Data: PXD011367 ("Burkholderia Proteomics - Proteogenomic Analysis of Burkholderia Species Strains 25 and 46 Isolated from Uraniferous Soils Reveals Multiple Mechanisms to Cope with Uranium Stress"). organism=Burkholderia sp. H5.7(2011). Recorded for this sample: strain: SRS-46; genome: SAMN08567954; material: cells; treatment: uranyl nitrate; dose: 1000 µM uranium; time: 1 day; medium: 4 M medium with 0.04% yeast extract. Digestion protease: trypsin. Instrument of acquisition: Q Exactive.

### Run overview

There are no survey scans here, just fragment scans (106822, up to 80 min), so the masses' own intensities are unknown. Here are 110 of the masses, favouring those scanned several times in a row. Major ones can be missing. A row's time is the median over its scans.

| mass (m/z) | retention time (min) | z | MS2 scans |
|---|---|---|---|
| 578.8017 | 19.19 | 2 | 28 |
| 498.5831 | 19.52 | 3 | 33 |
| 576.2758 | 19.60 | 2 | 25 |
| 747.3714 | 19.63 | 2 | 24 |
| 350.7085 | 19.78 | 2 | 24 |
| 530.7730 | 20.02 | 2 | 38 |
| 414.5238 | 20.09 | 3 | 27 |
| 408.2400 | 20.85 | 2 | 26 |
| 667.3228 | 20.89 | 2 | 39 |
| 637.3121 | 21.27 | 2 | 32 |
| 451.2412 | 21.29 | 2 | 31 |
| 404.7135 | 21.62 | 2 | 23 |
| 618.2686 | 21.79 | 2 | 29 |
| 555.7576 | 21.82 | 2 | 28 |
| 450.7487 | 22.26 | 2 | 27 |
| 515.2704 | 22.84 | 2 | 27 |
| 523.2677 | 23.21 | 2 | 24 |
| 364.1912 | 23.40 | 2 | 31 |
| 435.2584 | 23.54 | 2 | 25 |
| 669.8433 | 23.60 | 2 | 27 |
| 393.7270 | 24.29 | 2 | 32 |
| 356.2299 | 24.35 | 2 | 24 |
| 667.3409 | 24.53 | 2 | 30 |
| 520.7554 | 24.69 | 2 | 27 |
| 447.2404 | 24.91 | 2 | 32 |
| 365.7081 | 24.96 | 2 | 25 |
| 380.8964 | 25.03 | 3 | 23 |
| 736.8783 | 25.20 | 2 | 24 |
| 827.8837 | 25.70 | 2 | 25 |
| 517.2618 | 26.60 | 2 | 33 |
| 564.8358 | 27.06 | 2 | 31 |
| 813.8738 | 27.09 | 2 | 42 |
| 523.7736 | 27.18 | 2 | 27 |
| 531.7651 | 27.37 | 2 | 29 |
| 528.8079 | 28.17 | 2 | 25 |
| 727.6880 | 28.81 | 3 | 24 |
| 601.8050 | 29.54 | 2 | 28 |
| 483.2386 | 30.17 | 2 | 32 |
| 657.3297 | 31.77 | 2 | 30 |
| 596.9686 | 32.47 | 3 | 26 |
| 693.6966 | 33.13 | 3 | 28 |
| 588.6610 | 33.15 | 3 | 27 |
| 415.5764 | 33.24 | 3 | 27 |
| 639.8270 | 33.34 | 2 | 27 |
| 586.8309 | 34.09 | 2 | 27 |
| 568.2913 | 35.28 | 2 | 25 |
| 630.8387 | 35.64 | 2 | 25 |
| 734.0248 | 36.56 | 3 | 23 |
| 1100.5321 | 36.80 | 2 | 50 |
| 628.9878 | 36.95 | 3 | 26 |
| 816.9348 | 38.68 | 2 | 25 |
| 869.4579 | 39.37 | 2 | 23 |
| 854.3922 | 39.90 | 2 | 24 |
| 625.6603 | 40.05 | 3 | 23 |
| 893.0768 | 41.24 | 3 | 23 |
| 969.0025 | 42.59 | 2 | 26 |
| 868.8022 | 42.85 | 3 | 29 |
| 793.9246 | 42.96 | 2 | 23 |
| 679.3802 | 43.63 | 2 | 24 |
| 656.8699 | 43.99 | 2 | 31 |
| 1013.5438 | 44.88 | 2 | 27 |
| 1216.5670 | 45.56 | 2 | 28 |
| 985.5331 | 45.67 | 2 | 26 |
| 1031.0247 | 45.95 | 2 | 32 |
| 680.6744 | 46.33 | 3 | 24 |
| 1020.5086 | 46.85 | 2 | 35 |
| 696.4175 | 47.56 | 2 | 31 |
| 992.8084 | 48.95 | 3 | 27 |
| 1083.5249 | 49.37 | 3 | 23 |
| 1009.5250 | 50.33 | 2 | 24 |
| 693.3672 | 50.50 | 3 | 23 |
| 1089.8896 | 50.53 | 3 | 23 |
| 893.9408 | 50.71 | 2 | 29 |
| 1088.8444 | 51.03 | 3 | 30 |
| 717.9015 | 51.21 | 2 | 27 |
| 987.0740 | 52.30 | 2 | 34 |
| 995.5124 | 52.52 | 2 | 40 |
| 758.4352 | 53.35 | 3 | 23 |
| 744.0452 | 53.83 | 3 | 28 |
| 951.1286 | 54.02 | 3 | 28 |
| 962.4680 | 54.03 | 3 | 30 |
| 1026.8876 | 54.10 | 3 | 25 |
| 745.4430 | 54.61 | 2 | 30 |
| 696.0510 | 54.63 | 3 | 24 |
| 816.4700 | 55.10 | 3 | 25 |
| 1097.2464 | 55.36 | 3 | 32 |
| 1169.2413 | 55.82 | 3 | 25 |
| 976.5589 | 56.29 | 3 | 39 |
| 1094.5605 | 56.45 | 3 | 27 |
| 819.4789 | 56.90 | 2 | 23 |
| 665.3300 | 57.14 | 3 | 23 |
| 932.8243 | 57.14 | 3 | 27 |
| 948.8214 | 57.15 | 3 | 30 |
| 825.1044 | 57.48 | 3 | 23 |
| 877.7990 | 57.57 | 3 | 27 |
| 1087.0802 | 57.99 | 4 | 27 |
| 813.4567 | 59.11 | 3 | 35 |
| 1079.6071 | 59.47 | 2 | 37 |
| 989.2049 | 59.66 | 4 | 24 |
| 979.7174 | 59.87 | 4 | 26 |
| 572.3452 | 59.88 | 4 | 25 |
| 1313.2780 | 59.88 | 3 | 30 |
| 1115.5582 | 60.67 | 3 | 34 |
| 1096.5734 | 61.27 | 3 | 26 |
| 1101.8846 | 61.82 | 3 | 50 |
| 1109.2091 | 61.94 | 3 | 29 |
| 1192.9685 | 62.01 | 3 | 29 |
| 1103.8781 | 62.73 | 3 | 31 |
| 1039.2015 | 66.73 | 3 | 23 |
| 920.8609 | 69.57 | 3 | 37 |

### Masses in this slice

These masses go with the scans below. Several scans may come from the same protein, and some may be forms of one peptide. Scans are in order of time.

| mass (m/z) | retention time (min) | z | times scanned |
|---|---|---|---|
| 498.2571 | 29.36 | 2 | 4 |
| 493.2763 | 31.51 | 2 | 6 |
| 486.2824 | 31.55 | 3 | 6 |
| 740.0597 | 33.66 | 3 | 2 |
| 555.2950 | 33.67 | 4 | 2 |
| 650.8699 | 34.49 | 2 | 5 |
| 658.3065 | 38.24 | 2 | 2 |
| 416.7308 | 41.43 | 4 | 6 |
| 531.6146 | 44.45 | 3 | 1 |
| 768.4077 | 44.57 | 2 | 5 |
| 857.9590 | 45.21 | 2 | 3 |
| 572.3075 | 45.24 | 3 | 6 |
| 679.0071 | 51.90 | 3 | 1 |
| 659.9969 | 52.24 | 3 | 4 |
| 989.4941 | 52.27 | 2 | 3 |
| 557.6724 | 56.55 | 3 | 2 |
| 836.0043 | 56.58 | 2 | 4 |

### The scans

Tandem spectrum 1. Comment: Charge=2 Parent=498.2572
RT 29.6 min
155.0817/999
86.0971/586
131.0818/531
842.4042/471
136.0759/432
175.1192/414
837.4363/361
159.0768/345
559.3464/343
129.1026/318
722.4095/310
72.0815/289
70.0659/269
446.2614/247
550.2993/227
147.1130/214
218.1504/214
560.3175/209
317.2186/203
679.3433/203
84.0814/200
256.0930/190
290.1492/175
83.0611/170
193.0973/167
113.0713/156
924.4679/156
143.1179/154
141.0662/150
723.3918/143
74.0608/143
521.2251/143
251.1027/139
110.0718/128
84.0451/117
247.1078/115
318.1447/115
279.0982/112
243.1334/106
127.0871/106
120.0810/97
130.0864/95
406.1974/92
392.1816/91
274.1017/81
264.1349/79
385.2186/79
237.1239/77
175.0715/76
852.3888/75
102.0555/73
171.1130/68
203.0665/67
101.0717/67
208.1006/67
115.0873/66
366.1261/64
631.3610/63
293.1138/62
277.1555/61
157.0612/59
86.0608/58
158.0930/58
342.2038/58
Ions assigned:
| m/z | ion |
|---|---|
| 72.0815 | V immonium |
| 84.0451 | E-H2O immonium |
| 84.0814 | K-NH3 immonium |
| 86.0971 | L/I immonium |
| 102.0555 | E immonium |
| 129.1026 | y1-H2O |
| 130.0864 | y1-NH3 |
| 131.0818 | a2 |
| 136.0759 | Y immonium |
| 141.0662 | b2-H2O |
| 143.1179 | VA-CO internal |
| 147.1130 | y1 |
| 159.0768 | b2 |
| 171.1130 | VA internal |
| 175.0715 | SD-CO internal |
| 203.0665 | SD internal |
| 218.1504 | y2 |
| 243.1334 | LE internal |
| 251.1027 | DY-CO internal |
| 256.0930 | b3-H2O |
| 274.1017 | b3 |
| 277.1555 | YL internal |
| 279.0982 | DY internal |
| 317.2186 | y3 |
| 342.2038 | LEV internal |
| 392.1816 | DYL internal |
| 406.1974 | YLE internal |
| 446.2614 | y4 |
| 521.2251 | DYLE internal |
| 559.3464 | y5 |
| 722.4095 | y6 |
| 837.4363 | y7 |
| 924.4679 | y8 |
Possible identities:
- ASDYLEVAK - 0.99

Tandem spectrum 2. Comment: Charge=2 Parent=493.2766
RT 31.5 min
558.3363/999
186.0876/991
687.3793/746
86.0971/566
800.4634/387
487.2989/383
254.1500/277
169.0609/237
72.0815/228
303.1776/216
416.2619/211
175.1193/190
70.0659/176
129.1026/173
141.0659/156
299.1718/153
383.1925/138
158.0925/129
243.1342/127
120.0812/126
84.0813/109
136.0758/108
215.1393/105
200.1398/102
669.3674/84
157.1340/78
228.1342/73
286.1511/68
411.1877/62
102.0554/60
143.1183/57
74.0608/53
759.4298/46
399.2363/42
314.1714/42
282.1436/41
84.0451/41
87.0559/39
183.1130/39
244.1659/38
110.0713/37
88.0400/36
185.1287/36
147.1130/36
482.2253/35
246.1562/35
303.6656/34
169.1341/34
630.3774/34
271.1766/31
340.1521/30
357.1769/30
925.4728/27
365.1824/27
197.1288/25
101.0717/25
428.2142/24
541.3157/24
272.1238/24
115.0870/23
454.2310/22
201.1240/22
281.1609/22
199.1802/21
Ions assigned:
| m/z | ion |
|---|---|
| 84.0451 | E-H2O immonium |
| 86.0971 | L/I immonium |
| 87.0559 | N immonium |
| 102.0554 | E immonium |
| 157.1340 | AL-CO internal |
| 158.0925 | a2 |
| 169.0609 | b2-NH3 |
| 175.1193 | y1 |
| 185.1287 | AL internal |
| 186.0876 | b2 |
| 200.1398 | NL-CO internal |
| 215.1393 | LE-CO internal |
| 228.1342 | NL internal |
| 243.1342 | LE internal |
| 246.1562 | y2 |
| 271.1766 | a3 |
| 272.1238 | EAA internal |
| 281.1609 | b3-H2O |
| 282.1436 | b3-NH3 |
| 286.1511 | y3-NH3 |
| 299.1718 | b3 |
| 303.1776 | y3 |
| 314.1714 | LEA internal |
| 357.1769 | NLE internal |
| 399.2363 | y4-NH3 |
| 411.1877 | b4-NH3 |
| 416.2619 | y4 |
| 428.2142 | b4 |
| 482.2253 | b5-NH3 |
| 487.2989 | y5 |
| 558.3363 | y6 |
| 669.3674 | y7-H2O |
| 687.3793 | y7 |
| 800.4634 | y8 |
Possible identities:
- ANLEAALGAR - 0.99

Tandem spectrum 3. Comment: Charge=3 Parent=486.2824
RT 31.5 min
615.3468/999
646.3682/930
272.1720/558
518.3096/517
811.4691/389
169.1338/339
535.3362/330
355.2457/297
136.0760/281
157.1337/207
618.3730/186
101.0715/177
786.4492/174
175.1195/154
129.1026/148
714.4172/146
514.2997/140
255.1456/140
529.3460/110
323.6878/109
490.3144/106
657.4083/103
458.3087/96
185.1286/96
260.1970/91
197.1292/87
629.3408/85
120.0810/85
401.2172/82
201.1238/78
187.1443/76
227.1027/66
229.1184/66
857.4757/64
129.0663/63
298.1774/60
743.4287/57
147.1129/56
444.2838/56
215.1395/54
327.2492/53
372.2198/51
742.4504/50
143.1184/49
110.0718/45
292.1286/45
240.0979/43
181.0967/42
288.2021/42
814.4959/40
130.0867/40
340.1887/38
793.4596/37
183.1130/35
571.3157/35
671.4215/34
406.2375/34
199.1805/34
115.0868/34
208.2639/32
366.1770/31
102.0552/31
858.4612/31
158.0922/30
Ions assigned:
| m/z | ion |
|---|---|
| 101.0715 | Q immonium |
| 102.0552 | E immonium |
| 120.0810 | b2-NH3(2+) |
| 136.0760 | Y immonium |
| 158.0922 | y1-NH3 |
| 169.1338 | PV-CO internal |
| 175.1195 | y1 |
| 183.1130 | VT-H2O internal |
| 187.1443 | TI-CO internal |
| 197.1292 | PV internal |
| 201.1238 | VT internal |
| 215.1395 | TI internal |
| 227.1027 | EP internal |
| 255.1456 | y2-NH3 |
| 272.1720 | y2 |
| 292.1286 | YQ internal |
| 298.1774 | PVT internal |
| 323.6878 | b5(2+) |
| 327.2492 | a3 |
| 340.1887 | IEP internal |
| 355.2457 | b3 |
| 401.2172 | y3 |
| 406.2375 | y7(2+) |
| 490.3144 | a4 |
| 514.2997 | y4 |
| 518.3096 | b4 |
| 615.3468 | y5 |
| 618.3730 | a5 |
| 629.3408 | b5-NH3 |
| 646.3682 | b5 |
| 714.4172 | y6 |
| 743.4287 | b6 |
| 793.4596 | y7-H2O |
| 811.4691 | y7 |
Possible identities:
- RVVYQPVTIEPR - 0.99

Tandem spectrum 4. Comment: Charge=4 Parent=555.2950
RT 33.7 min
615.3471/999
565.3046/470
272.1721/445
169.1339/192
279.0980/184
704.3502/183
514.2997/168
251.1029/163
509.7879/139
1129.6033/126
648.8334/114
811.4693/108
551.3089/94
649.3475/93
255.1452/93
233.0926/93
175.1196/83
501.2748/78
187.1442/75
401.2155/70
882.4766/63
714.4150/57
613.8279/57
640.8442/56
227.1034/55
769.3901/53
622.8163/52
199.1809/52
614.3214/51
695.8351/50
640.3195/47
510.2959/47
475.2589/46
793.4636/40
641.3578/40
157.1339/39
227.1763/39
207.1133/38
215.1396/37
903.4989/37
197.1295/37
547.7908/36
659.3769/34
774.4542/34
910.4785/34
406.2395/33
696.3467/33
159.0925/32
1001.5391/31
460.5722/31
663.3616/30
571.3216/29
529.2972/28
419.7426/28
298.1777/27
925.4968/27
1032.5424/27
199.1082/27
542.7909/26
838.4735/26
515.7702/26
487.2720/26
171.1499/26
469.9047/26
Relative to scan 3, the neutral mass is about 761.33 Da heavier. Recurring here: scan 3's y1, y2, y3, y4, y5, y6, y7 and y7(2+). Moved by the same mass, divided by the ion's charge: scan 3's b5(2+) to 704.3502 (b11(2+) here).
Ions assigned:
| m/z | ion |
|---|---|
| 169.1339 | PV-CO internal |
| 175.1196 | y1 |
| 187.1442 | TI-CO internal |
| 197.1295 | PV internal |
| 199.1082 | PE-CO internal |
| 215.1396 | TI internal |
| 227.1034 | PE internal |
| 251.1029 | a2 |
| 255.1452 | y2-NH3 |
| 272.1721 | y2 |
| 279.0980 | b2 |
| 298.1777 | PVT internal |
| 401.2155 | y3 |
| 406.2395 | y7(2+) |
| 469.9047 | b11(3+) |
| 514.2997 | y4 |
| 542.7909 | y9-H2O(2+) |
| 615.3471 | y5 |
| 640.3195 | b10(2+) |
| 695.8351 | b11-NH3(2+) |
| 704.3502 | b11(2+) |
| 714.4150 | y6 |
| 793.4636 | y7-H2O |
| 811.4693 | y7 |
Possible identities:
- YDPEEKRVVYQPVTIEPR - 0.99

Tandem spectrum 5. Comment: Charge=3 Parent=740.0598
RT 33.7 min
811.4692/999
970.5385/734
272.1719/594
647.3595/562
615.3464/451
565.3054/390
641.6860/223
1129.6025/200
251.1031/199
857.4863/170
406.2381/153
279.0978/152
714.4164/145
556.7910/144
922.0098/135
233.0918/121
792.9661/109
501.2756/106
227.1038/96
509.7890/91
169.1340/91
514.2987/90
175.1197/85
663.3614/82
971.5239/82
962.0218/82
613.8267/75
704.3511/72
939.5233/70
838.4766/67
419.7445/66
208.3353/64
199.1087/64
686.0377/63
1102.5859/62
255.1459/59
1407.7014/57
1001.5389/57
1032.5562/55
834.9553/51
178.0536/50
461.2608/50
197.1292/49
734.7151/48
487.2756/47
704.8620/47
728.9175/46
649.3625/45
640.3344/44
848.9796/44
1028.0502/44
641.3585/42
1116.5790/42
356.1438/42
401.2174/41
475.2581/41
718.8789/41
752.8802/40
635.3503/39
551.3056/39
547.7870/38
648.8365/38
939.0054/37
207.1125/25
Same neutral mass as scan 4, in a different charge state and at about the same time. Recurring here: scan 4's y1, y2, y3, y4, y5, y6, y7 and y7(2+).
Ions assigned:
| m/z | ion |
|---|---|
| 169.1340 | PV-CO internal |
| 175.1197 | y1 |
| 197.1292 | PV internal |
| 199.1087 | PE-CO internal |
| 227.1038 | PE internal |
| 251.1031 | a2 |
| 255.1459 | y2-NH3 |
| 272.1719 | y2 |
| 279.0978 | b2 |
| 356.1438 | PEE internal |
| 401.2174 | y3 |
| 406.2381 | y7(2+) |
| 461.2608 | y8-H2O(2+) |
| 514.2987 | y4 |
| 615.3464 | y5 |
| 647.3595 | y16(3+) |
| 704.3511 | b11(2+) |
| 714.4164 | y6 |
| 728.9175 | y12(2+) |
| 752.8802 | b12(2+) |
| 792.9661 | y13(2+) |
| 811.4692 | y7 |
| 848.9796 | y14-NH3(2+) |
| 857.4863 | y14(2+) |
| 922.0098 | y15(2+) |
| 939.5233 | y8 |
| 962.0218 | y16-NH3(2+) |
| 970.5385 | y16(2+) |
| 1028.0502 | y17(2+) |
| 1102.5859 | y9 |
| 1116.5790 | b9 |
| 1407.7014 | b11 |
Possible identities:
- YDPEEKRVVYQPVTIEPR - 0.99

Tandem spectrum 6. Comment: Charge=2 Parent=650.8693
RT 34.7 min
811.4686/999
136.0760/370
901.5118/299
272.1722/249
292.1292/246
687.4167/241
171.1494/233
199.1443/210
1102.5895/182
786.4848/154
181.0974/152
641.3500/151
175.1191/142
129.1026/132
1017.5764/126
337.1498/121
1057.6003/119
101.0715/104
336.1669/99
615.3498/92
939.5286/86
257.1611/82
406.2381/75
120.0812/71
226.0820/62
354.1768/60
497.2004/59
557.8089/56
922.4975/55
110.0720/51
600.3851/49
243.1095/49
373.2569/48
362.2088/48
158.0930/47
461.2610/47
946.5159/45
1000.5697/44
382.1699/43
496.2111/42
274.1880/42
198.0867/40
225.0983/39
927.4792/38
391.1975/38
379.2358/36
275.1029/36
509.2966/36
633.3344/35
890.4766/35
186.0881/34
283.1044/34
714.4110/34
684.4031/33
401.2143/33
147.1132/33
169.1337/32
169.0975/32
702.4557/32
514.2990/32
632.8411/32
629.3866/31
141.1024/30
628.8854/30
Relative to scan 3, this peptide measures about 156.10 Da lighter. Shared peaks include scan 3's y1, y2, y3, y4, y5, y6, y7 and y7(2+). Moved by the same mass: scan 3's b3 to 199.1443 (b2 here), b4 to 362.2088 (b3 here).
Ions assigned:
| m/z | ion |
|---|---|
| 101.0715 | Q immonium |
| 136.0760 | Y immonium |
| 158.0930 | y1-NH3 |
| 171.1494 | a2 |
| 175.1191 | y1 |
| 199.1443 | b2 |
| 272.1722 | y2 |
| 292.1292 | YQ internal |
| 362.2088 | b3 |
| 391.1975 | VYQ internal |
| 401.2143 | y3 |
| 406.2381 | y7(2+) |
| 461.2610 | y8-H2O(2+) |
| 514.2990 | y4 |
| 615.3498 | y5 |
| 714.4110 | y6 |
| 811.4686 | y7 |
| 922.4975 | y8-NH3 |
| 939.5286 | y8 |
| 1102.5895 | y9 |
Possible identities:
- VVYQPVTIEPR - 0.99

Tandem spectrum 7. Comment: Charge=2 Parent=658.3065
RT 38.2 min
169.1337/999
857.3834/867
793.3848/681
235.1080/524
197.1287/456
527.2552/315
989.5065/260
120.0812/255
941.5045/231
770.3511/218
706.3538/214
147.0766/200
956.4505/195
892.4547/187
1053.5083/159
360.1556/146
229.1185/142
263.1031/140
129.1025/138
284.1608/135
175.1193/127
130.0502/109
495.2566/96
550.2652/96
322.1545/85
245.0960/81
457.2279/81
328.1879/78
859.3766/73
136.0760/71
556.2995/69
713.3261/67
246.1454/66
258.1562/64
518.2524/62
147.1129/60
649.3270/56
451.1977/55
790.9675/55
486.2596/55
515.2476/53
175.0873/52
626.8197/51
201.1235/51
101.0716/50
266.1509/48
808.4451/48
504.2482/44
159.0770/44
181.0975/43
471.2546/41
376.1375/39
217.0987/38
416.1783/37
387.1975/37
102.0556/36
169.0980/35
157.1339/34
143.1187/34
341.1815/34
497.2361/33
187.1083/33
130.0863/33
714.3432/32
Ions assigned:
| m/z | ion |
|---|---|
| 102.0556 | E immonium |
| 120.0812 | F immonium |
| 136.0760 | Y immonium |
| 175.1193 | y1 |
| 235.1080 | a2 |
| 258.1562 | y2-CH4SO |
| 263.1031 | b2 |
| 266.1509 | PVS-H2O internal |
| 284.1608 | PVS internal |
| 322.1545 | y2 |
| 341.1815 | PVSG internal |
| 360.1556 | b3 |
| 387.1975 | y3-CH4SO |
| 451.1977 | y3 |
| 495.2566 | y9-CH4SO(2+) |
| 504.2482 | PVSGY internal |
| 518.2524 | y9-H2O(2+) |
| 527.2552 | y9(2+) |
| 550.2652 | y4 |
| 649.3270 | y5-CH4SO |
| 706.3538 | y6-CH4SO |
| 713.3261 | y5 |
| 770.3511 | y6 |
| 793.3848 | y7-CH4SO |
| 857.3834 | y7 |
| 892.4547 | y8-CH4SO |
| 956.4505 | y8 |
| 989.5065 | y9-CH4SO |
| 1053.5083 | y9 |
Possible identities:
- DFPVSGYVEM[Oxidation]R - 0.99

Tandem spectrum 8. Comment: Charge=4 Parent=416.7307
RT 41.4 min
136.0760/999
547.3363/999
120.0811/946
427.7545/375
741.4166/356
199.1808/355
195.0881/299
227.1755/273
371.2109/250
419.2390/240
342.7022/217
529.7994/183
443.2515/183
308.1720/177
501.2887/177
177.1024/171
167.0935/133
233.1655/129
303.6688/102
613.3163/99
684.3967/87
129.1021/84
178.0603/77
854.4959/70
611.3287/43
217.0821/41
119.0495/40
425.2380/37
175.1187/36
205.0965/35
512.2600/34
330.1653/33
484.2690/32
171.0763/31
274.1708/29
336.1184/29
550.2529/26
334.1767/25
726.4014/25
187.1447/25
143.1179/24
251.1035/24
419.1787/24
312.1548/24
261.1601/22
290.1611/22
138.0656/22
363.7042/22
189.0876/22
Ions assigned:
| m/z | ion |
|---|---|
| 120.0811 | F immonium |
| 129.1021 | y1-H2O |
| 136.0760 | Y immonium |
| 167.0935 | GH-CO internal |
| 177.1024 | GF-CO internal |
| 189.0876 | TD-CO internal |
| 195.0881 | GH internal |
| 199.1808 | a2 |
| 205.0965 | GF internal |
| 217.0821 | TD internal |
| 227.1755 | b2 |
| 233.1655 | FI-CO internal |
| 261.1601 | FI internal |
| 274.1708 | y4(2+) |
| 308.1720 | IGH internal |
| 312.1548 | LTD-H2O internal |
| 330.1653 | LTD internal |
| 336.1184 | DYG internal |
| 342.7022 | y5(2+) |
| 371.2109 | y6(2+) |
| 419.2390 | y7-NH3(2+) |
| 425.2380 | b4-H2O |
| 427.7545 | y7(2+) |
| 443.2515 | b4 |
| 501.2887 | y8(2+) |
| 529.7994 | y9(2+) |
| 547.3363 | y4 |
| 611.3287 | y10(2+) |
| 684.3967 | y5 |
| 741.4166 | y6 |
| 854.4959 | y7 |
Possible identities:
- ILTDYGFIGHPFRK - 0.99

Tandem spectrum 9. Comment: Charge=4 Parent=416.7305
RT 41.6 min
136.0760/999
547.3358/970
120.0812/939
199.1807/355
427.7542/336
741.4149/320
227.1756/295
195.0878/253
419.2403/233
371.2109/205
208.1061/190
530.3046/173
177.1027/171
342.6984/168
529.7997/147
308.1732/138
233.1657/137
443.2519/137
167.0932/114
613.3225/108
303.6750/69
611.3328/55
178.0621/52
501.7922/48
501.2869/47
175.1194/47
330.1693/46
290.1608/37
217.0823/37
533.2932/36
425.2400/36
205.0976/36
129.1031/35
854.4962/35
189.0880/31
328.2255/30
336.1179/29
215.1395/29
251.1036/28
The same precursor as scan 8 and at about the same time. Shared peaks include that scan's y5(2+), y6, y6(2+), y7, y7(2+), y8(2+), y9(2+) and y10(2+).
Ions assigned:
| m/z | ion |
|---|---|
| 120.0812 | F immonium |
| 129.1031 | y1-H2O |
| 136.0760 | Y immonium |
| 167.0932 | GH-CO internal |
| 177.1027 | GF-CO internal |
| 189.0880 | TD-CO internal |
| 195.0878 | GH internal |
| 199.1807 | a2 |
| 205.0976 | GF internal |
| 215.1395 | LT internal |
| 217.0823 | TD internal |
| 227.1756 | b2 |
| 308.1732 | IGH internal |
| 328.2255 | b3 |
| 336.1179 | DYG internal |
| 342.6984 | y5(2+) |
| 371.2109 | y6(2+) |
| 419.2403 | y7-NH3(2+) |
| 425.2400 | b4-H2O |
| 427.7542 | y7(2+) |
| 443.2519 | b4 |
| 501.2869 | y8(2+) |
| 501.7922 | y8(2+) M+1 |
| 529.7997 | y9(2+) |
| 530.3046 | y4-NH3 |
| 547.3358 | y4 |
| 611.3328 | y10(2+) |
| 741.4149 | y6 |
| 854.4962 | y7 |
Possible identities:
- ILTDYGFIGHPFRK - 0.99

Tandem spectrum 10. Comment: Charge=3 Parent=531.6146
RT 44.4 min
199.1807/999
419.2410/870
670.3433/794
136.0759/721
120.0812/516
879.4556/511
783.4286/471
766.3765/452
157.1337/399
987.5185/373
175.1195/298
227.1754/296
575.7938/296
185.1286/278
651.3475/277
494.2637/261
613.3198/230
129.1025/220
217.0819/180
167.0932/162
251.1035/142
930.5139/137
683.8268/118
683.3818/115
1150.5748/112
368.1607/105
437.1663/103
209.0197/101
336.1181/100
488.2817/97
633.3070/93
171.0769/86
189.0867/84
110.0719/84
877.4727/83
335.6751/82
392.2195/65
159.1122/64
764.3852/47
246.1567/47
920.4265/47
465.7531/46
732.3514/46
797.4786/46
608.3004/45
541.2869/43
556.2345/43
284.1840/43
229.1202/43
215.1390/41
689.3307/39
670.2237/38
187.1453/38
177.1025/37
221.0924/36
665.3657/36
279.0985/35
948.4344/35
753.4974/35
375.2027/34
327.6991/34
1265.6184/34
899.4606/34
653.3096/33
Compared with scan 9, this peptide measures about 71.07 Da lighter. Recurring here: scan 9's b2. Shifted by that mass, divided by the ion's charge: scan 9's y6 to 670.3433 (y5 here), y6(2+) to 335.6751 (y5(2+) here), y7 to 783.4286 (y6 here), y7(2+) to 392.2195 (y6(2+) here), y8(2+) to 465.7531 (y7(2+) here).
Ions assigned:
| m/z | ion |
|---|---|
| 110.0719 | H immonium |
| 120.0812 | F immonium |
| 136.0759 | Y immonium |
| 175.1195 | y1 |
| 187.1453 | LT-CO internal |
| 189.0867 | TD-CO internal |
| 199.1807 | a2 |
| 215.1390 | LT internal |
| 217.0819 | TD internal |
| 221.0924 | YG internal |
| 227.1754 | b2 |
| 251.1035 | DY-CO internal |
| 279.0985 | DY internal |
| 335.6751 | y5(2+) |
| 336.1181 | DYG internal |
| 368.1607 | YGF internal |
| 375.2027 | GFIG internal |
| 392.2195 | y6(2+) |
| 419.2410 | y3 |
| 437.1663 | TDYG internal |
| 465.7531 | y7(2+) |
| 494.2637 | y8(2+) |
| 575.7938 | y9(2+) |
| 613.3198 | y4 |
| 633.3070 | y10(2+) |
| 653.3096 | y5-NH3 |
| 670.3433 | y5 |
| 683.8268 | y11(2+) |
| 783.4286 | y6 |
| 987.5185 | y8 |
| 1150.5748 | y9 |
| 1265.6184 | y10 |
Possible identities:
- ILTDYGFIGH[Carbamidomethyl]PFR - 0.90

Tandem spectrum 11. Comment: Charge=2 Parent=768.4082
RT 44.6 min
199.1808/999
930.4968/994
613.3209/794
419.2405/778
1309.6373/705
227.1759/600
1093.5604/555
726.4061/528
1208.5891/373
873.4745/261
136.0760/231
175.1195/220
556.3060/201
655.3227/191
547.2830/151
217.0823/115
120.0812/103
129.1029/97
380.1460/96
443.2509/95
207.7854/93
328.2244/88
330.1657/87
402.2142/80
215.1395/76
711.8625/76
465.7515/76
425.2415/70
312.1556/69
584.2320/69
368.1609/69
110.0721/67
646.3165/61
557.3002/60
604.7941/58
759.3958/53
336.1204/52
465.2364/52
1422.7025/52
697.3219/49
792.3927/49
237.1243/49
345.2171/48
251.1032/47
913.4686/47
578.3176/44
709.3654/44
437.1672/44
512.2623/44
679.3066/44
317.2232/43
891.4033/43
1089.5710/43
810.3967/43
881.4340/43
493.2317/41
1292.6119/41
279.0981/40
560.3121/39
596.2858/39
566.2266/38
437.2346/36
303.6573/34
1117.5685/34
Relative to scan 10, this peptide measures about 57.02 Da lighter. Shared peaks include that scan's b2, y1 and y3. Moved by the same mass, divided by the ion's charge: that scan's y5 to 613.3209, y6 to 726.4061, y8 to 930.4968, y8(2+) to 465.7515, y9 to 1093.5604.
Ions assigned:
| m/z | ion |
|---|---|
| 110.0721 | H immonium |
| 120.0812 | F immonium |
| 136.0760 | Y immonium |
| 175.1195 | y1 |
| 199.1808 | a2 |
| 215.1395 | LT internal |
| 217.0823 | TD internal |
| 227.1759 | b2 |
| 251.1032 | DY-CO internal |
| 279.0981 | DY internal |
| 312.1556 | LTD-H2O internal |
| 328.2244 | b3 |
| 330.1657 | LTD internal |
| 336.1204 | DYG internal |
| 368.1609 | YGF internal |
| 380.1460 | TDY internal |
| 402.2142 | y3-NH3 |
| 419.2405 | y3 |
| 425.2415 | b4-H2O |
| 437.1672 | TDYG internal |
| 443.2509 | b4 |
| 465.7515 | y8(2+) |
| 493.2317 | LTDY internal |
| 547.2830 | y9(2+) |
| 604.7941 | y10(2+) |
| 613.3209 | y5 |
| 646.3165 | y11-H2O(2+) |
| 655.3227 | y11(2+) |
| 711.8625 | y12(2+) |
| 726.4061 | y6 |
| 759.3958 | parent-H2O(2+) |
| 792.3927 | b7-H2O |
| 873.4745 | y7 |
| 913.4686 | y8-NH3 |
| 930.4968 | y8 |
| 1089.5710 | a10 |
| 1093.5604 | y9 |
| 1117.5685 | b10 |
| 1208.5891 | y10 |
| 1292.6119 | y11-NH3 |
| 1309.6373 | y11 |
Possible identities:
- ILTDYGFIGHPFR - 0.99

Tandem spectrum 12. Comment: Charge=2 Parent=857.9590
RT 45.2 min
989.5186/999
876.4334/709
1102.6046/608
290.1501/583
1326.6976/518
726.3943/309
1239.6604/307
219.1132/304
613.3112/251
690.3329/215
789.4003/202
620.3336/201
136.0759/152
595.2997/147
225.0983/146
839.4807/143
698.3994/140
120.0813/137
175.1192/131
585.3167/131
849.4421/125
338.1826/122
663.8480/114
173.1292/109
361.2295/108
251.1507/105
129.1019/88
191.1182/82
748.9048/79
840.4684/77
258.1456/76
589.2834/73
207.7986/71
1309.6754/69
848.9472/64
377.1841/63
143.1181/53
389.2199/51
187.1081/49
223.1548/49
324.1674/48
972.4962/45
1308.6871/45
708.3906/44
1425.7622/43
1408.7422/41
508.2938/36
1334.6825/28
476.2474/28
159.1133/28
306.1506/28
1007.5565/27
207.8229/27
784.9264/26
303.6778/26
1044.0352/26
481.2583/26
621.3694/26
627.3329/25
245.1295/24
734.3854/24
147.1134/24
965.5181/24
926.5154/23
Ions assigned:
| m/z | ion |
|---|---|
| 120.0813 | F immonium |
| 159.1133 | VS-CO internal |
| 175.1192 | y1 |
| 187.1081 | VS internal |
| 191.1182 | a2 |
| 219.1132 | b2 |
| 223.1548 | HL-CO internal |
| 225.0983 | SH internal |
| 251.1507 | HL internal |
| 258.1456 | AVS internal |
| 290.1501 | b3 |
| 324.1674 | VSH internal |
| 338.1826 | SHL internal |
| 389.2199 | b4 |
| 476.2474 | b5 |
| 585.3167 | a6 |
| 589.2834 | y4 |
| 595.2997 | b6-H2O |
| 613.3112 | b6 |
| 620.3336 | y10(2+) |
| 663.8480 | y11(2+) |
| 690.3329 | y5 |
| 698.3994 | a7 |
| 708.3906 | b7-H2O |
| 726.3943 | b7 |
| 748.9048 | y13(2+) |
| 789.4003 | y6 |
| 839.4807 | b8 |
| 848.9472 | parent-H2O(2+) |
| 849.4421 | parent-NH3(2+) |
| 876.4334 | y7 |
| 926.5154 | b9 |
| 972.4962 | y8-NH3 |
| 989.5186 | y8 |
| 1102.6046 | y9 |
| 1239.6604 | y10 |
| 1308.6871 | y11-H2O |
| 1309.6754 | y11-NH3 |
| 1326.6976 | y11 |
| 1408.7422 | y12-NH3 |
| 1425.7622 | y12 |
Possible identities:
- FAAVSHLLSVTNNWR - 0.99

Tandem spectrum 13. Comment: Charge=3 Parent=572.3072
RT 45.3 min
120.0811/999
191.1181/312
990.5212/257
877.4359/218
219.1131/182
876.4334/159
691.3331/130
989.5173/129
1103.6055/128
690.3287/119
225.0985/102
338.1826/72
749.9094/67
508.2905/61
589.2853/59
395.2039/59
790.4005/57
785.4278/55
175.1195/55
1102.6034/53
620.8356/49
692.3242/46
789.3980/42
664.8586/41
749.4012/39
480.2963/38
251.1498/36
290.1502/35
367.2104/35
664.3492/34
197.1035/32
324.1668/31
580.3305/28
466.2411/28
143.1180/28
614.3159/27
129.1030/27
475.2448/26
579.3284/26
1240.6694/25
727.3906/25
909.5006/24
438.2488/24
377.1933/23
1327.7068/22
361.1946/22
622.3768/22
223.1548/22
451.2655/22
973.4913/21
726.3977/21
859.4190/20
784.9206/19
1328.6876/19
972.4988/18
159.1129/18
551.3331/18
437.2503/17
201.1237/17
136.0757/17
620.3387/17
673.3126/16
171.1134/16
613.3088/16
The same neutral mass as scan 12, in a different charge state and at about the same time. The peaks in common include that scan's y1, y4, y5, y6, y7, y8, y9 and y10(2+).
Ions assigned:
| m/z | ion |
|---|---|
| 120.0811 | F immonium |
| 143.1180 | AV-CO internal |
| 171.1134 | AV internal |
| 175.1195 | y1 |
| 191.1181 | a2 |
| 197.1035 | SH-CO internal |
| 201.1237 | LS internal |
| 219.1131 | b2 |
| 223.1548 | HL-CO internal |
| 225.0985 | SH internal |
| 251.1498 | HL internal |
| 290.1502 | b3 |
| 324.1668 | VSH internal |
| 338.1826 | SHL internal |
| 361.1946 | y2 |
| 395.2039 | y6(2+) |
| 437.2503 | VSHL internal |
| 451.2655 | SHLL internal |
| 475.2448 | y3 |
| 589.2853 | y4 |
| 613.3088 | b6 |
| 620.3387 | y10(2+) |
| 620.8356 | b12(2+) |
| 673.3126 | y5-NH3 |
| 690.3287 | y5 |
| 726.3977 | b7 |
| 789.3980 | y6 |
| 876.4334 | y7 |
| 972.4988 | y8-NH3 |
| 989.5173 | y8 |
| 1102.6034 | y9 |
| 1240.6694 | b12 |
Possible identities:
- FAAVSHLLSVTNNWR - 0.99

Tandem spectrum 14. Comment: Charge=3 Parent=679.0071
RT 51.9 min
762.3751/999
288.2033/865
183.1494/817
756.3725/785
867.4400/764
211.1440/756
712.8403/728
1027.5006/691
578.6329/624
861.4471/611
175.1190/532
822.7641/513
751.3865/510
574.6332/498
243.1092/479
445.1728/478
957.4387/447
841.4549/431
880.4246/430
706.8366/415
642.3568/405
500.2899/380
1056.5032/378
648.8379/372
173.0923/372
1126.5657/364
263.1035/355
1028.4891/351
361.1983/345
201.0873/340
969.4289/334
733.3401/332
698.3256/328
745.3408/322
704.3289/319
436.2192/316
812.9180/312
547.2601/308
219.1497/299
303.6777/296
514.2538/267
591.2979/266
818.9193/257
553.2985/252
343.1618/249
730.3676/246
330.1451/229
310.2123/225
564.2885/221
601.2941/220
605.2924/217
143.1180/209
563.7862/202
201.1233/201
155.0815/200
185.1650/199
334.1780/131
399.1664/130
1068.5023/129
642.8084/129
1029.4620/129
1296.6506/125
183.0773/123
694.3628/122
Ions assigned:
| m/z | ion |
|---|---|
| 173.0923 | a2 |
| 175.1190 | y1 |
| 183.0773 | b2-H2O |
| 201.0873 | b2 |
| 288.2033 | y2 |
| 330.1451 | b3-H2O |
| 334.1780 | LYG internal |
| 445.1728 | b4-H2O |
| 514.2538 | y8(2+) |
| 563.7862 | y9(2+) |
| 564.2885 | y9(2+) M+1 |
| 648.8379 | y11(2+) |
| 694.3628 | y5 |
| 730.3676 | y12(2+) |
| 751.3865 | y6 |
| 880.4246 | y7 |
| 1027.5006 | y8 |
| 1126.5657 | y9 |
Possible identities:
- EAFDLYGIVFEGH[Carbamidomethyl]PDLR - 0.70
- anything else - 0.30

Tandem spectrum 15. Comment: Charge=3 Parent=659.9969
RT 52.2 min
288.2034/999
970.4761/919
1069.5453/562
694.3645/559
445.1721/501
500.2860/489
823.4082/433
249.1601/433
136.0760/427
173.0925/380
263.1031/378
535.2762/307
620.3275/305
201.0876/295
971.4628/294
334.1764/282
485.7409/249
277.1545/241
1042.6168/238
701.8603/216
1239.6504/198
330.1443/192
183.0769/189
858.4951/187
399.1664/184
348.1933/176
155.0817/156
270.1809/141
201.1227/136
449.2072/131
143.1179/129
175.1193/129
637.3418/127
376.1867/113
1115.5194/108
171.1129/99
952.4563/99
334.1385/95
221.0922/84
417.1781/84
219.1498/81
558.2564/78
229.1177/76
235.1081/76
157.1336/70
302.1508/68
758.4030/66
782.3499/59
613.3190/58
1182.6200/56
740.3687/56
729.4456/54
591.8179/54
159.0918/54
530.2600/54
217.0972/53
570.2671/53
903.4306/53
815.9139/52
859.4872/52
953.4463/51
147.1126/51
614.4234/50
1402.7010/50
Ions assigned:
| m/z | ion |
|---|---|
| 136.0760 | Y immonium |
| 143.1179 | GI-CO internal |
| 171.1129 | GI internal |
| 173.0925 | a2 |
| 175.1193 | y1 |
| 183.0769 | b2-H2O |
| 201.0876 | b2 |
| 201.1227 | DL-CO internal |
| 221.0922 | YG internal |
| 229.1177 | DL internal |
| 235.1081 | FD-CO internal |
| 263.1031 | FD internal |
| 270.1809 | GIV internal |
| 288.2034 | y2 |
| 330.1443 | b3-H2O |
| 334.1385 | AFD internal |
| 334.1764 | LYG internal |
| 376.1867 | FDL internal |
| 445.1721 | b4-H2O |
| 449.2072 | DLYG internal |
| 485.7409 | y8(2+) |
| 500.2860 | y4 |
| 535.2762 | y9(2+) |
| 558.2564 | b5-H2O |
| 591.8179 | y10(2+) |
| 620.3275 | y11(2+) |
| 637.3418 | y5 |
| 694.3645 | y6 |
| 701.8603 | y12(2+) |
| 758.4030 | y13(2+) |
| 815.9139 | y14(2+) |
| 823.4082 | y7 |
| 952.4563 | y8-H2O |
| 953.4463 | y8-NH3 |
| 970.4761 | y8 |
| 1069.5453 | y9 |
| 1182.6200 | y10 |
| 1239.6504 | y11 |
Possible identities:
- EAFDLYGIVFEGHPDLR - 0.99
Further peaks fit a co-eluting peptide: LYAIEDALALVK/2 at m/z 659.88, with y1 147.1126, b2 277.1545, b3 348.1933, y6 614.4234, y8 858.4951, y10 1042.6168

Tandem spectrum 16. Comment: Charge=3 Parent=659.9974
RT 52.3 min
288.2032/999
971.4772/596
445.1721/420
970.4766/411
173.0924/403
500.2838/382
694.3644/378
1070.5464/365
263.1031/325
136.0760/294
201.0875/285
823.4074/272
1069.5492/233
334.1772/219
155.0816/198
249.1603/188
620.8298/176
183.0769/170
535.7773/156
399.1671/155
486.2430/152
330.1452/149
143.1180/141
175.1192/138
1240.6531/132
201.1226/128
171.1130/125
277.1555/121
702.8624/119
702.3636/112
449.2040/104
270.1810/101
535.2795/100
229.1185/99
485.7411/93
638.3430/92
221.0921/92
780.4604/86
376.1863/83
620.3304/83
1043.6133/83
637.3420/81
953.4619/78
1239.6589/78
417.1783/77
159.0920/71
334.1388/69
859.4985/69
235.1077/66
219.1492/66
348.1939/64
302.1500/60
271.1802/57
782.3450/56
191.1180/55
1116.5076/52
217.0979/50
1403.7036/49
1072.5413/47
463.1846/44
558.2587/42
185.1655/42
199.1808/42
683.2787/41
The same precursor as scan 15 and at about the same time. Shared peaks include that scan's y6, y7, y8, y8(2+), y9, y9(2+), y11 and y11(2+).
Ions assigned:
| m/z | ion |
|---|---|
| 136.0760 | Y immonium |
| 143.1180 | GI-CO internal |
| 171.1130 | GI internal |
| 173.0924 | a2 |
| 175.1192 | y1 |
| 183.0769 | b2-H2O |
| 201.0875 | b2 |
| 201.1226 | DL-CO internal |
| 221.0921 | YG internal |
| 229.1185 | DL internal |
| 235.1077 | FD-CO internal |
| 249.1603 | LY-CO internal |
| 263.1031 | FD internal |
| 270.1810 | GIV internal |
| 271.1802 | y2-NH3 |
| 277.1555 | LY internal |
| 288.2032 | y2 |
| 330.1452 | b3-H2O |
| 334.1388 | AFD internal |
| 334.1772 | LYG internal |
| 376.1863 | FDL internal |
| 445.1721 | b4-H2O |
| 449.2040 | DLYG internal |
| 463.1846 | b4 |
| 485.7411 | y8(2+) |
| 500.2838 | y4 |
| 535.2795 | y9(2+) |
| 558.2587 | b5-H2O |
| 620.3304 | y11(2+) |
| 637.3420 | y5 |
| 694.3644 | y6 |
| 823.4074 | y7 |
| 970.4766 | y8 |
| 1069.5492 | y9 |
| 1239.6589 | y11 |
Possible identities:
- EAFDLYGIVFEGHPDLR - 0.99

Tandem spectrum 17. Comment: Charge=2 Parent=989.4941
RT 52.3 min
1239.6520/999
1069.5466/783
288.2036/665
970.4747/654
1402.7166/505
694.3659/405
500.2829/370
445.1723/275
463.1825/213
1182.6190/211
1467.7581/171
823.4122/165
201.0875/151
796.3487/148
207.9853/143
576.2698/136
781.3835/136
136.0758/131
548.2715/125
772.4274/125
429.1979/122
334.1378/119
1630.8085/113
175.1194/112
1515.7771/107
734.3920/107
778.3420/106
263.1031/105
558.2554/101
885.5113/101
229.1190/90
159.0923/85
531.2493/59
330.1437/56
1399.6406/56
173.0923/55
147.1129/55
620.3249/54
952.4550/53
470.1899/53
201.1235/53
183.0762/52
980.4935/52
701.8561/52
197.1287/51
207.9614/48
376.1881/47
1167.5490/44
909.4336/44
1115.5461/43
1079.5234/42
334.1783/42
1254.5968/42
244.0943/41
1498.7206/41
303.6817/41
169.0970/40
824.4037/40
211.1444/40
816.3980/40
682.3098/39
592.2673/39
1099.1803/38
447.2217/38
The same neutral mass as scan 16, in a different charge state and at about the same time. The peaks in common include scan 16's y2, y4, y6, y7, y8, y9, y11 and y11(2+).
Ions assigned:
| m/z | ion |
|---|---|
| 136.0758 | Y immonium |
| 173.0923 | a2 |
| 175.1194 | y1 |
| 183.0762 | b2-H2O |
| 201.0875 | b2 |
| 201.1235 | DL-CO internal |
| 229.1190 | DL internal |
| 263.1031 | FD internal |
| 288.2036 | y2 |
| 330.1437 | b3-H2O |
| 334.1378 | AFD internal |
| 334.1783 | LYG internal |
| 376.1881 | FDL internal |
| 445.1723 | b4-H2O |
| 447.2217 | AFDL internal |
| 463.1825 | b4 |
| 500.2829 | y4 |
| 548.2715 | a5 |
| 558.2554 | b5-H2O |
| 576.2698 | b5 |
| 620.3249 | y11(2+) |
| 694.3659 | y6 |
| 701.8561 | y12(2+) |
| 778.3420 | b7-H2O |
| 796.3487 | b7 |
| 823.4122 | y7 |
| 909.4336 | b8 |
| 952.4550 | y8-H2O |
| 970.4747 | y8 |
| 980.4935 | parent-H2O(2+) |
| 1069.5466 | y9 |
| 1182.6190 | y10 |
| 1239.6520 | y11 |
| 1402.7166 | y12 |
| 1515.7771 | y13 |
| 1630.8085 | y14 |
Possible identities:
- EAFDLYGIVFEGHPDLR - 0.99

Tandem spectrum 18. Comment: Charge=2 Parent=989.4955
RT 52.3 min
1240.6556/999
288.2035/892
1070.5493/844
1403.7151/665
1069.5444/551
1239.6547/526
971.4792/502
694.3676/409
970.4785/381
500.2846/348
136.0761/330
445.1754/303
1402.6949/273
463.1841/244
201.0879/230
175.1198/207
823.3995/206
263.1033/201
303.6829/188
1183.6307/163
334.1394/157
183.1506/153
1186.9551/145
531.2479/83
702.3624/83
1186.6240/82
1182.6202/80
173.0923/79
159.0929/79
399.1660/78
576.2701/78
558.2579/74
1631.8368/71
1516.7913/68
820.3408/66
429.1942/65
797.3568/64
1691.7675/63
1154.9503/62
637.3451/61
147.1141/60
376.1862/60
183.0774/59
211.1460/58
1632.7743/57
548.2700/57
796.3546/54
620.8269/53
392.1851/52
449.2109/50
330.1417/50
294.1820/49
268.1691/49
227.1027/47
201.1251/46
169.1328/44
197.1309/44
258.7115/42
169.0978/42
Same precursor as scan 17 and at about the same time. The peaks in common include scan 17's b7, y1, y2, y4, y6, y8, y9 and y11.
Ions assigned:
| m/z | ion |
|---|---|
| 136.0761 | Y immonium |
| 173.0923 | a2 |
| 175.1198 | y1 |
| 183.0774 | b2-H2O |
| 201.0879 | b2 |
| 263.1033 | FD internal |
| 288.2035 | y2 |
| 334.1394 | AFD internal |
| 376.1862 | FDL internal |
| 392.1851 | DLY internal |
| 445.1754 | b4-H2O |
| 463.1841 | b4 |
| 500.2846 | y4 |
| 548.2700 | a5 |
| 558.2579 | b5-H2O |
| 576.2701 | b5 |
| 637.3451 | y5 |
| 694.3676 | y6 |
| 796.3546 | b7 |
| 970.4785 | y8 |
| 1069.5444 | y9 |
| 1239.6547 | y11 |
Possible identities:
- EAFDLYGIVFEGHPDLR - 0.99

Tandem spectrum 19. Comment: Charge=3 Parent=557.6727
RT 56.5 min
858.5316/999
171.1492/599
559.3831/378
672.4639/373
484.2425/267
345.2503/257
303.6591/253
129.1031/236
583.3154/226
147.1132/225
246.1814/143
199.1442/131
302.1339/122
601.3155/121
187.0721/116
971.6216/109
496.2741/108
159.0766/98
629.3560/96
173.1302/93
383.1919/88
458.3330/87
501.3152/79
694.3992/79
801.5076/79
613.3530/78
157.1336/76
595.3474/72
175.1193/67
Ions assigned:
| m/z | ion |
|---|---|
| 129.1031 | y1-H2O |
| 147.1132 | y1 |
| 159.0766 | GE-CO internal |
| 171.1492 | a2 |
| 173.1302 | y3(2+) |
| 187.0721 | GE internal |
| 199.1442 | b2 |
| 246.1814 | y2 |
| 302.1339 | TEA internal |
| 345.2503 | y3 |
| 458.3330 | y4 |
| 559.3831 | y5 |
| 629.3560 | b6 |
| 672.4639 | y6 |
| 801.5076 | y7 |
| 858.5316 | y8 |
| 971.6216 | y9 |
Possible identities:
- VVSLTEAIGELTLVVK - 0.99

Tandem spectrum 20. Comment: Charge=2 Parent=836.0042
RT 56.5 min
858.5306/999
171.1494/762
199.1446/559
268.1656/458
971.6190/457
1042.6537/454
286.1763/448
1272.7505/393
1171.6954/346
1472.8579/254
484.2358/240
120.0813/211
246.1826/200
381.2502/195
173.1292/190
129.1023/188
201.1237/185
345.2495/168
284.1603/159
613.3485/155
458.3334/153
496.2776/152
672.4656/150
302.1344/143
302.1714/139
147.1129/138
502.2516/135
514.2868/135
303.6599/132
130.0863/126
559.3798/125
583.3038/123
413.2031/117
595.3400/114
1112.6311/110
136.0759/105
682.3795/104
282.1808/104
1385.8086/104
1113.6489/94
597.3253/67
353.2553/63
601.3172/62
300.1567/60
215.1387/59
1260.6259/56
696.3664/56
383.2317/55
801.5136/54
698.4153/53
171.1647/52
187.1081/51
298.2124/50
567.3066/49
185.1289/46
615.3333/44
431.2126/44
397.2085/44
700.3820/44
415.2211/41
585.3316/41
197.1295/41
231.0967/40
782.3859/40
Same neutral mass as scan 19, at another charge and at about the same time. Recurring here: scan 19's y2, y3, y4, y5, y6, y7, y8 and y9.
Ions assigned:
| m/z | ion |
|---|---|
| 129.1023 | y1-H2O |
| 130.0863 | y1-NH3 |
| 147.1129 | y1 |
| 171.1494 | a2 |
| 173.1292 | SL-CO internal |
| 185.1289 | AI internal |
| 187.1081 | VS internal |
| 197.1295 | LT-H2O internal |
| 199.1446 | b2 |
| 201.1237 | SL internal |
| 215.1387 | LT internal |
| 231.0967 | TE internal |
| 246.1826 | y2 |
| 268.1656 | b3-H2O |
| 284.1603 | SLT-H2O internal |
| 286.1763 | b3 |
| 300.1567 | IGE internal |
| 302.1344 | TEA internal |
| 302.1714 | SLT internal |
| 345.2495 | y3 |
| 381.2502 | b4-H2O |
| 415.2211 | LTEA internal |
| 431.2126 | SLTE internal |
| 458.3334 | y4 |
| 559.3798 | y5 |
| 672.4656 | y6 |
| 682.3795 | b7-H2O |
| 700.3820 | b7 |
| 801.5136 | y7 |
| 858.5306 | y8 |
| 971.6190 | y9 |
| 1042.6537 | y10 |
| 1112.6311 | b11 |
| 1171.6954 | y11 |
| 1272.7505 | y12 |
| 1472.8579 | y14 |
Possible identities:
- VVSLTEAIGELTLVVK - 0.99

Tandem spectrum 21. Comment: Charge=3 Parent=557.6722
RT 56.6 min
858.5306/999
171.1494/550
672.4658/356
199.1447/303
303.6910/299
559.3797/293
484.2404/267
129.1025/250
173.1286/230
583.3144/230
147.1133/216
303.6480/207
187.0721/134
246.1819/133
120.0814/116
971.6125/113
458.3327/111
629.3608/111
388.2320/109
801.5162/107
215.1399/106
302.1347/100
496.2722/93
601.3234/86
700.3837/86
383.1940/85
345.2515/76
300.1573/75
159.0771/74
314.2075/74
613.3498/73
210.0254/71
The same neutral mass as scan 20, in a different charge state and at about the same time. The peaks in common include that scan's y2, y3, y4, y5, y6, y7, y8 and y9.
Ions assigned:
| m/z | ion |
|---|---|
| 129.1025 | y1-H2O |
| 147.1133 | y1 |
| 159.0771 | GE-CO internal |
| 171.1494 | a2 |
| 173.1286 | y3(2+) |
| 187.0721 | GE internal |
| 199.1447 | b2 |
| 215.1399 | LT internal |
| 246.1819 | y2 |
| 300.1573 | IGE internal |
| 302.1347 | TEA internal |
| 314.2075 | TLV internal |
| 345.2515 | y3 |
| 458.3327 | y4 |
| 559.3797 | y5 |
| 629.3608 | b6 |
| 672.4658 | y6 |
| 700.3837 | b7 |
| 801.5162 | y7 |
| 858.5306 | y8 |
| 971.6125 | y9 |
Possible identities:
- VVSLTEAIGELTLVVK - 0.99

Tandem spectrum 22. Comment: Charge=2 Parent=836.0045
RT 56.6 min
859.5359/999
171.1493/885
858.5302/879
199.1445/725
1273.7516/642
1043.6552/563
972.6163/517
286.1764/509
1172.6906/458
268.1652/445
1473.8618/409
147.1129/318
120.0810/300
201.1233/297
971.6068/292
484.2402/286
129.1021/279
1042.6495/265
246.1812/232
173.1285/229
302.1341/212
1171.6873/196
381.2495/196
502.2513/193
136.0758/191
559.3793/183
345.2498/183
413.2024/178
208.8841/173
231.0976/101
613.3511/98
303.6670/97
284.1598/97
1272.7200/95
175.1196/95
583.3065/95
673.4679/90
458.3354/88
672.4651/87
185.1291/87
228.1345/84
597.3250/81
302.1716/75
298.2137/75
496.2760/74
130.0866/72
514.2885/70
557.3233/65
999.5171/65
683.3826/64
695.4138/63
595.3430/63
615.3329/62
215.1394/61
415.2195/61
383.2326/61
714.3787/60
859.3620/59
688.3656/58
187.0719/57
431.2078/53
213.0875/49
Same neutral mass as scan 21, in a different charge state and at about the same time. Shared peaks include that scan's y1, y2, y3, y4, y5, y6, y8 and y9.
Ions assigned:
| m/z | ion |
|---|---|
| 129.1021 | y1-H2O |
| 130.0866 | y1-NH3 |
| 147.1129 | y1 |
| 171.1493 | a2 |
| 173.1285 | SL-CO internal |
| 185.1291 | AI internal |
| 187.0719 | GE internal |
| 199.1445 | b2 |
| 201.1233 | SL internal |
| 213.0875 | TE-H2O internal |
| 215.1394 | LT internal |
| 231.0976 | TE internal |
| 246.1812 | y2 |
| 268.1652 | b3-H2O |
| 284.1598 | SLT-H2O internal |
| 286.1764 | b3 |
| 302.1341 | TEA internal |
| 302.1716 | SLT internal |
| 345.2498 | y3 |
| 381.2495 | b4-H2O |
| 415.2195 | LTEA internal |
| 458.3354 | y4 |
| 559.3793 | y5 |
| 672.4651 | y6 |
| 858.5302 | y8 |
| 971.6068 | y9 |
| 1042.6495 | y10 |
| 1171.6873 | y11 |
Possible identities:
- VVSLTEAIGELTLVVK - 0.99

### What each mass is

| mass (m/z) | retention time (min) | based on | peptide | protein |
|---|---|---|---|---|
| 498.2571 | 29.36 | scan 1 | ASDYLEVAK | nuoC |
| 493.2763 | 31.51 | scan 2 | ANLEAALGAR | nuoC |
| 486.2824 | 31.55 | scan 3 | RVVYQPVTIEPR | nuoC |
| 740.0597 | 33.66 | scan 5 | YDPEEKRVVYQPVTIEPR | nuoC |
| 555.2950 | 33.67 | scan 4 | YDPEEKRVVYQPVTIEPR | nuoC |
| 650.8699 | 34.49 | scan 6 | VVYQPVTIEPR | nuoC |
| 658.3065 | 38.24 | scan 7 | DFPVSGYVEM[Oxidation]R | nuoC |
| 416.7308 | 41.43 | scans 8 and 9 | ILTDYGFIGHPFRK | nuoC |
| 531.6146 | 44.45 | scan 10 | ILTDYGFIGH[Carbamidomethyl]PFR | nuoC |
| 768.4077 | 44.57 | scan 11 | ILTDYGFIGHPFR | nuoC |
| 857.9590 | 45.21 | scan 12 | FAAVSHLLSVTNNWR | nuoC |
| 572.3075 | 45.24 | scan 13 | FAAVSHLLSVTNNWR | nuoC |
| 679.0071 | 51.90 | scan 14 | EAFDLYGIVFEGH[Carbamidomethyl]PDLR (uncertain) | nuoC, if the peptide is right |
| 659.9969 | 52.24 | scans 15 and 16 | EAFDLYGIVFEGHPDLR | nuoC |
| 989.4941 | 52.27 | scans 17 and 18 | EAFDLYGIVFEGHPDLR | nuoC |
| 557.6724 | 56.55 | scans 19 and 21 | VVSLTEAIGELTLVVK | nuoC |
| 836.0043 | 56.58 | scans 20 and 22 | VVSLTEAIGELTLVVK | nuoC |

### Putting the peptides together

- Scans 1, 2, 3, 4, 5, 6, 7, 8, 9, 10, 11, 12, 13, 15, 16, 17, 18, 19, 20, 21 and 22: 11 peptides of NADH-quinone oxidoreductase subunit C (nuoC, A0A2S8ITZ5, Burkholderia cepacia). These scans cover residues 10-44, 78-92, 123-139 and 141-183 of its 200 residues. Scan 14 may belong here too.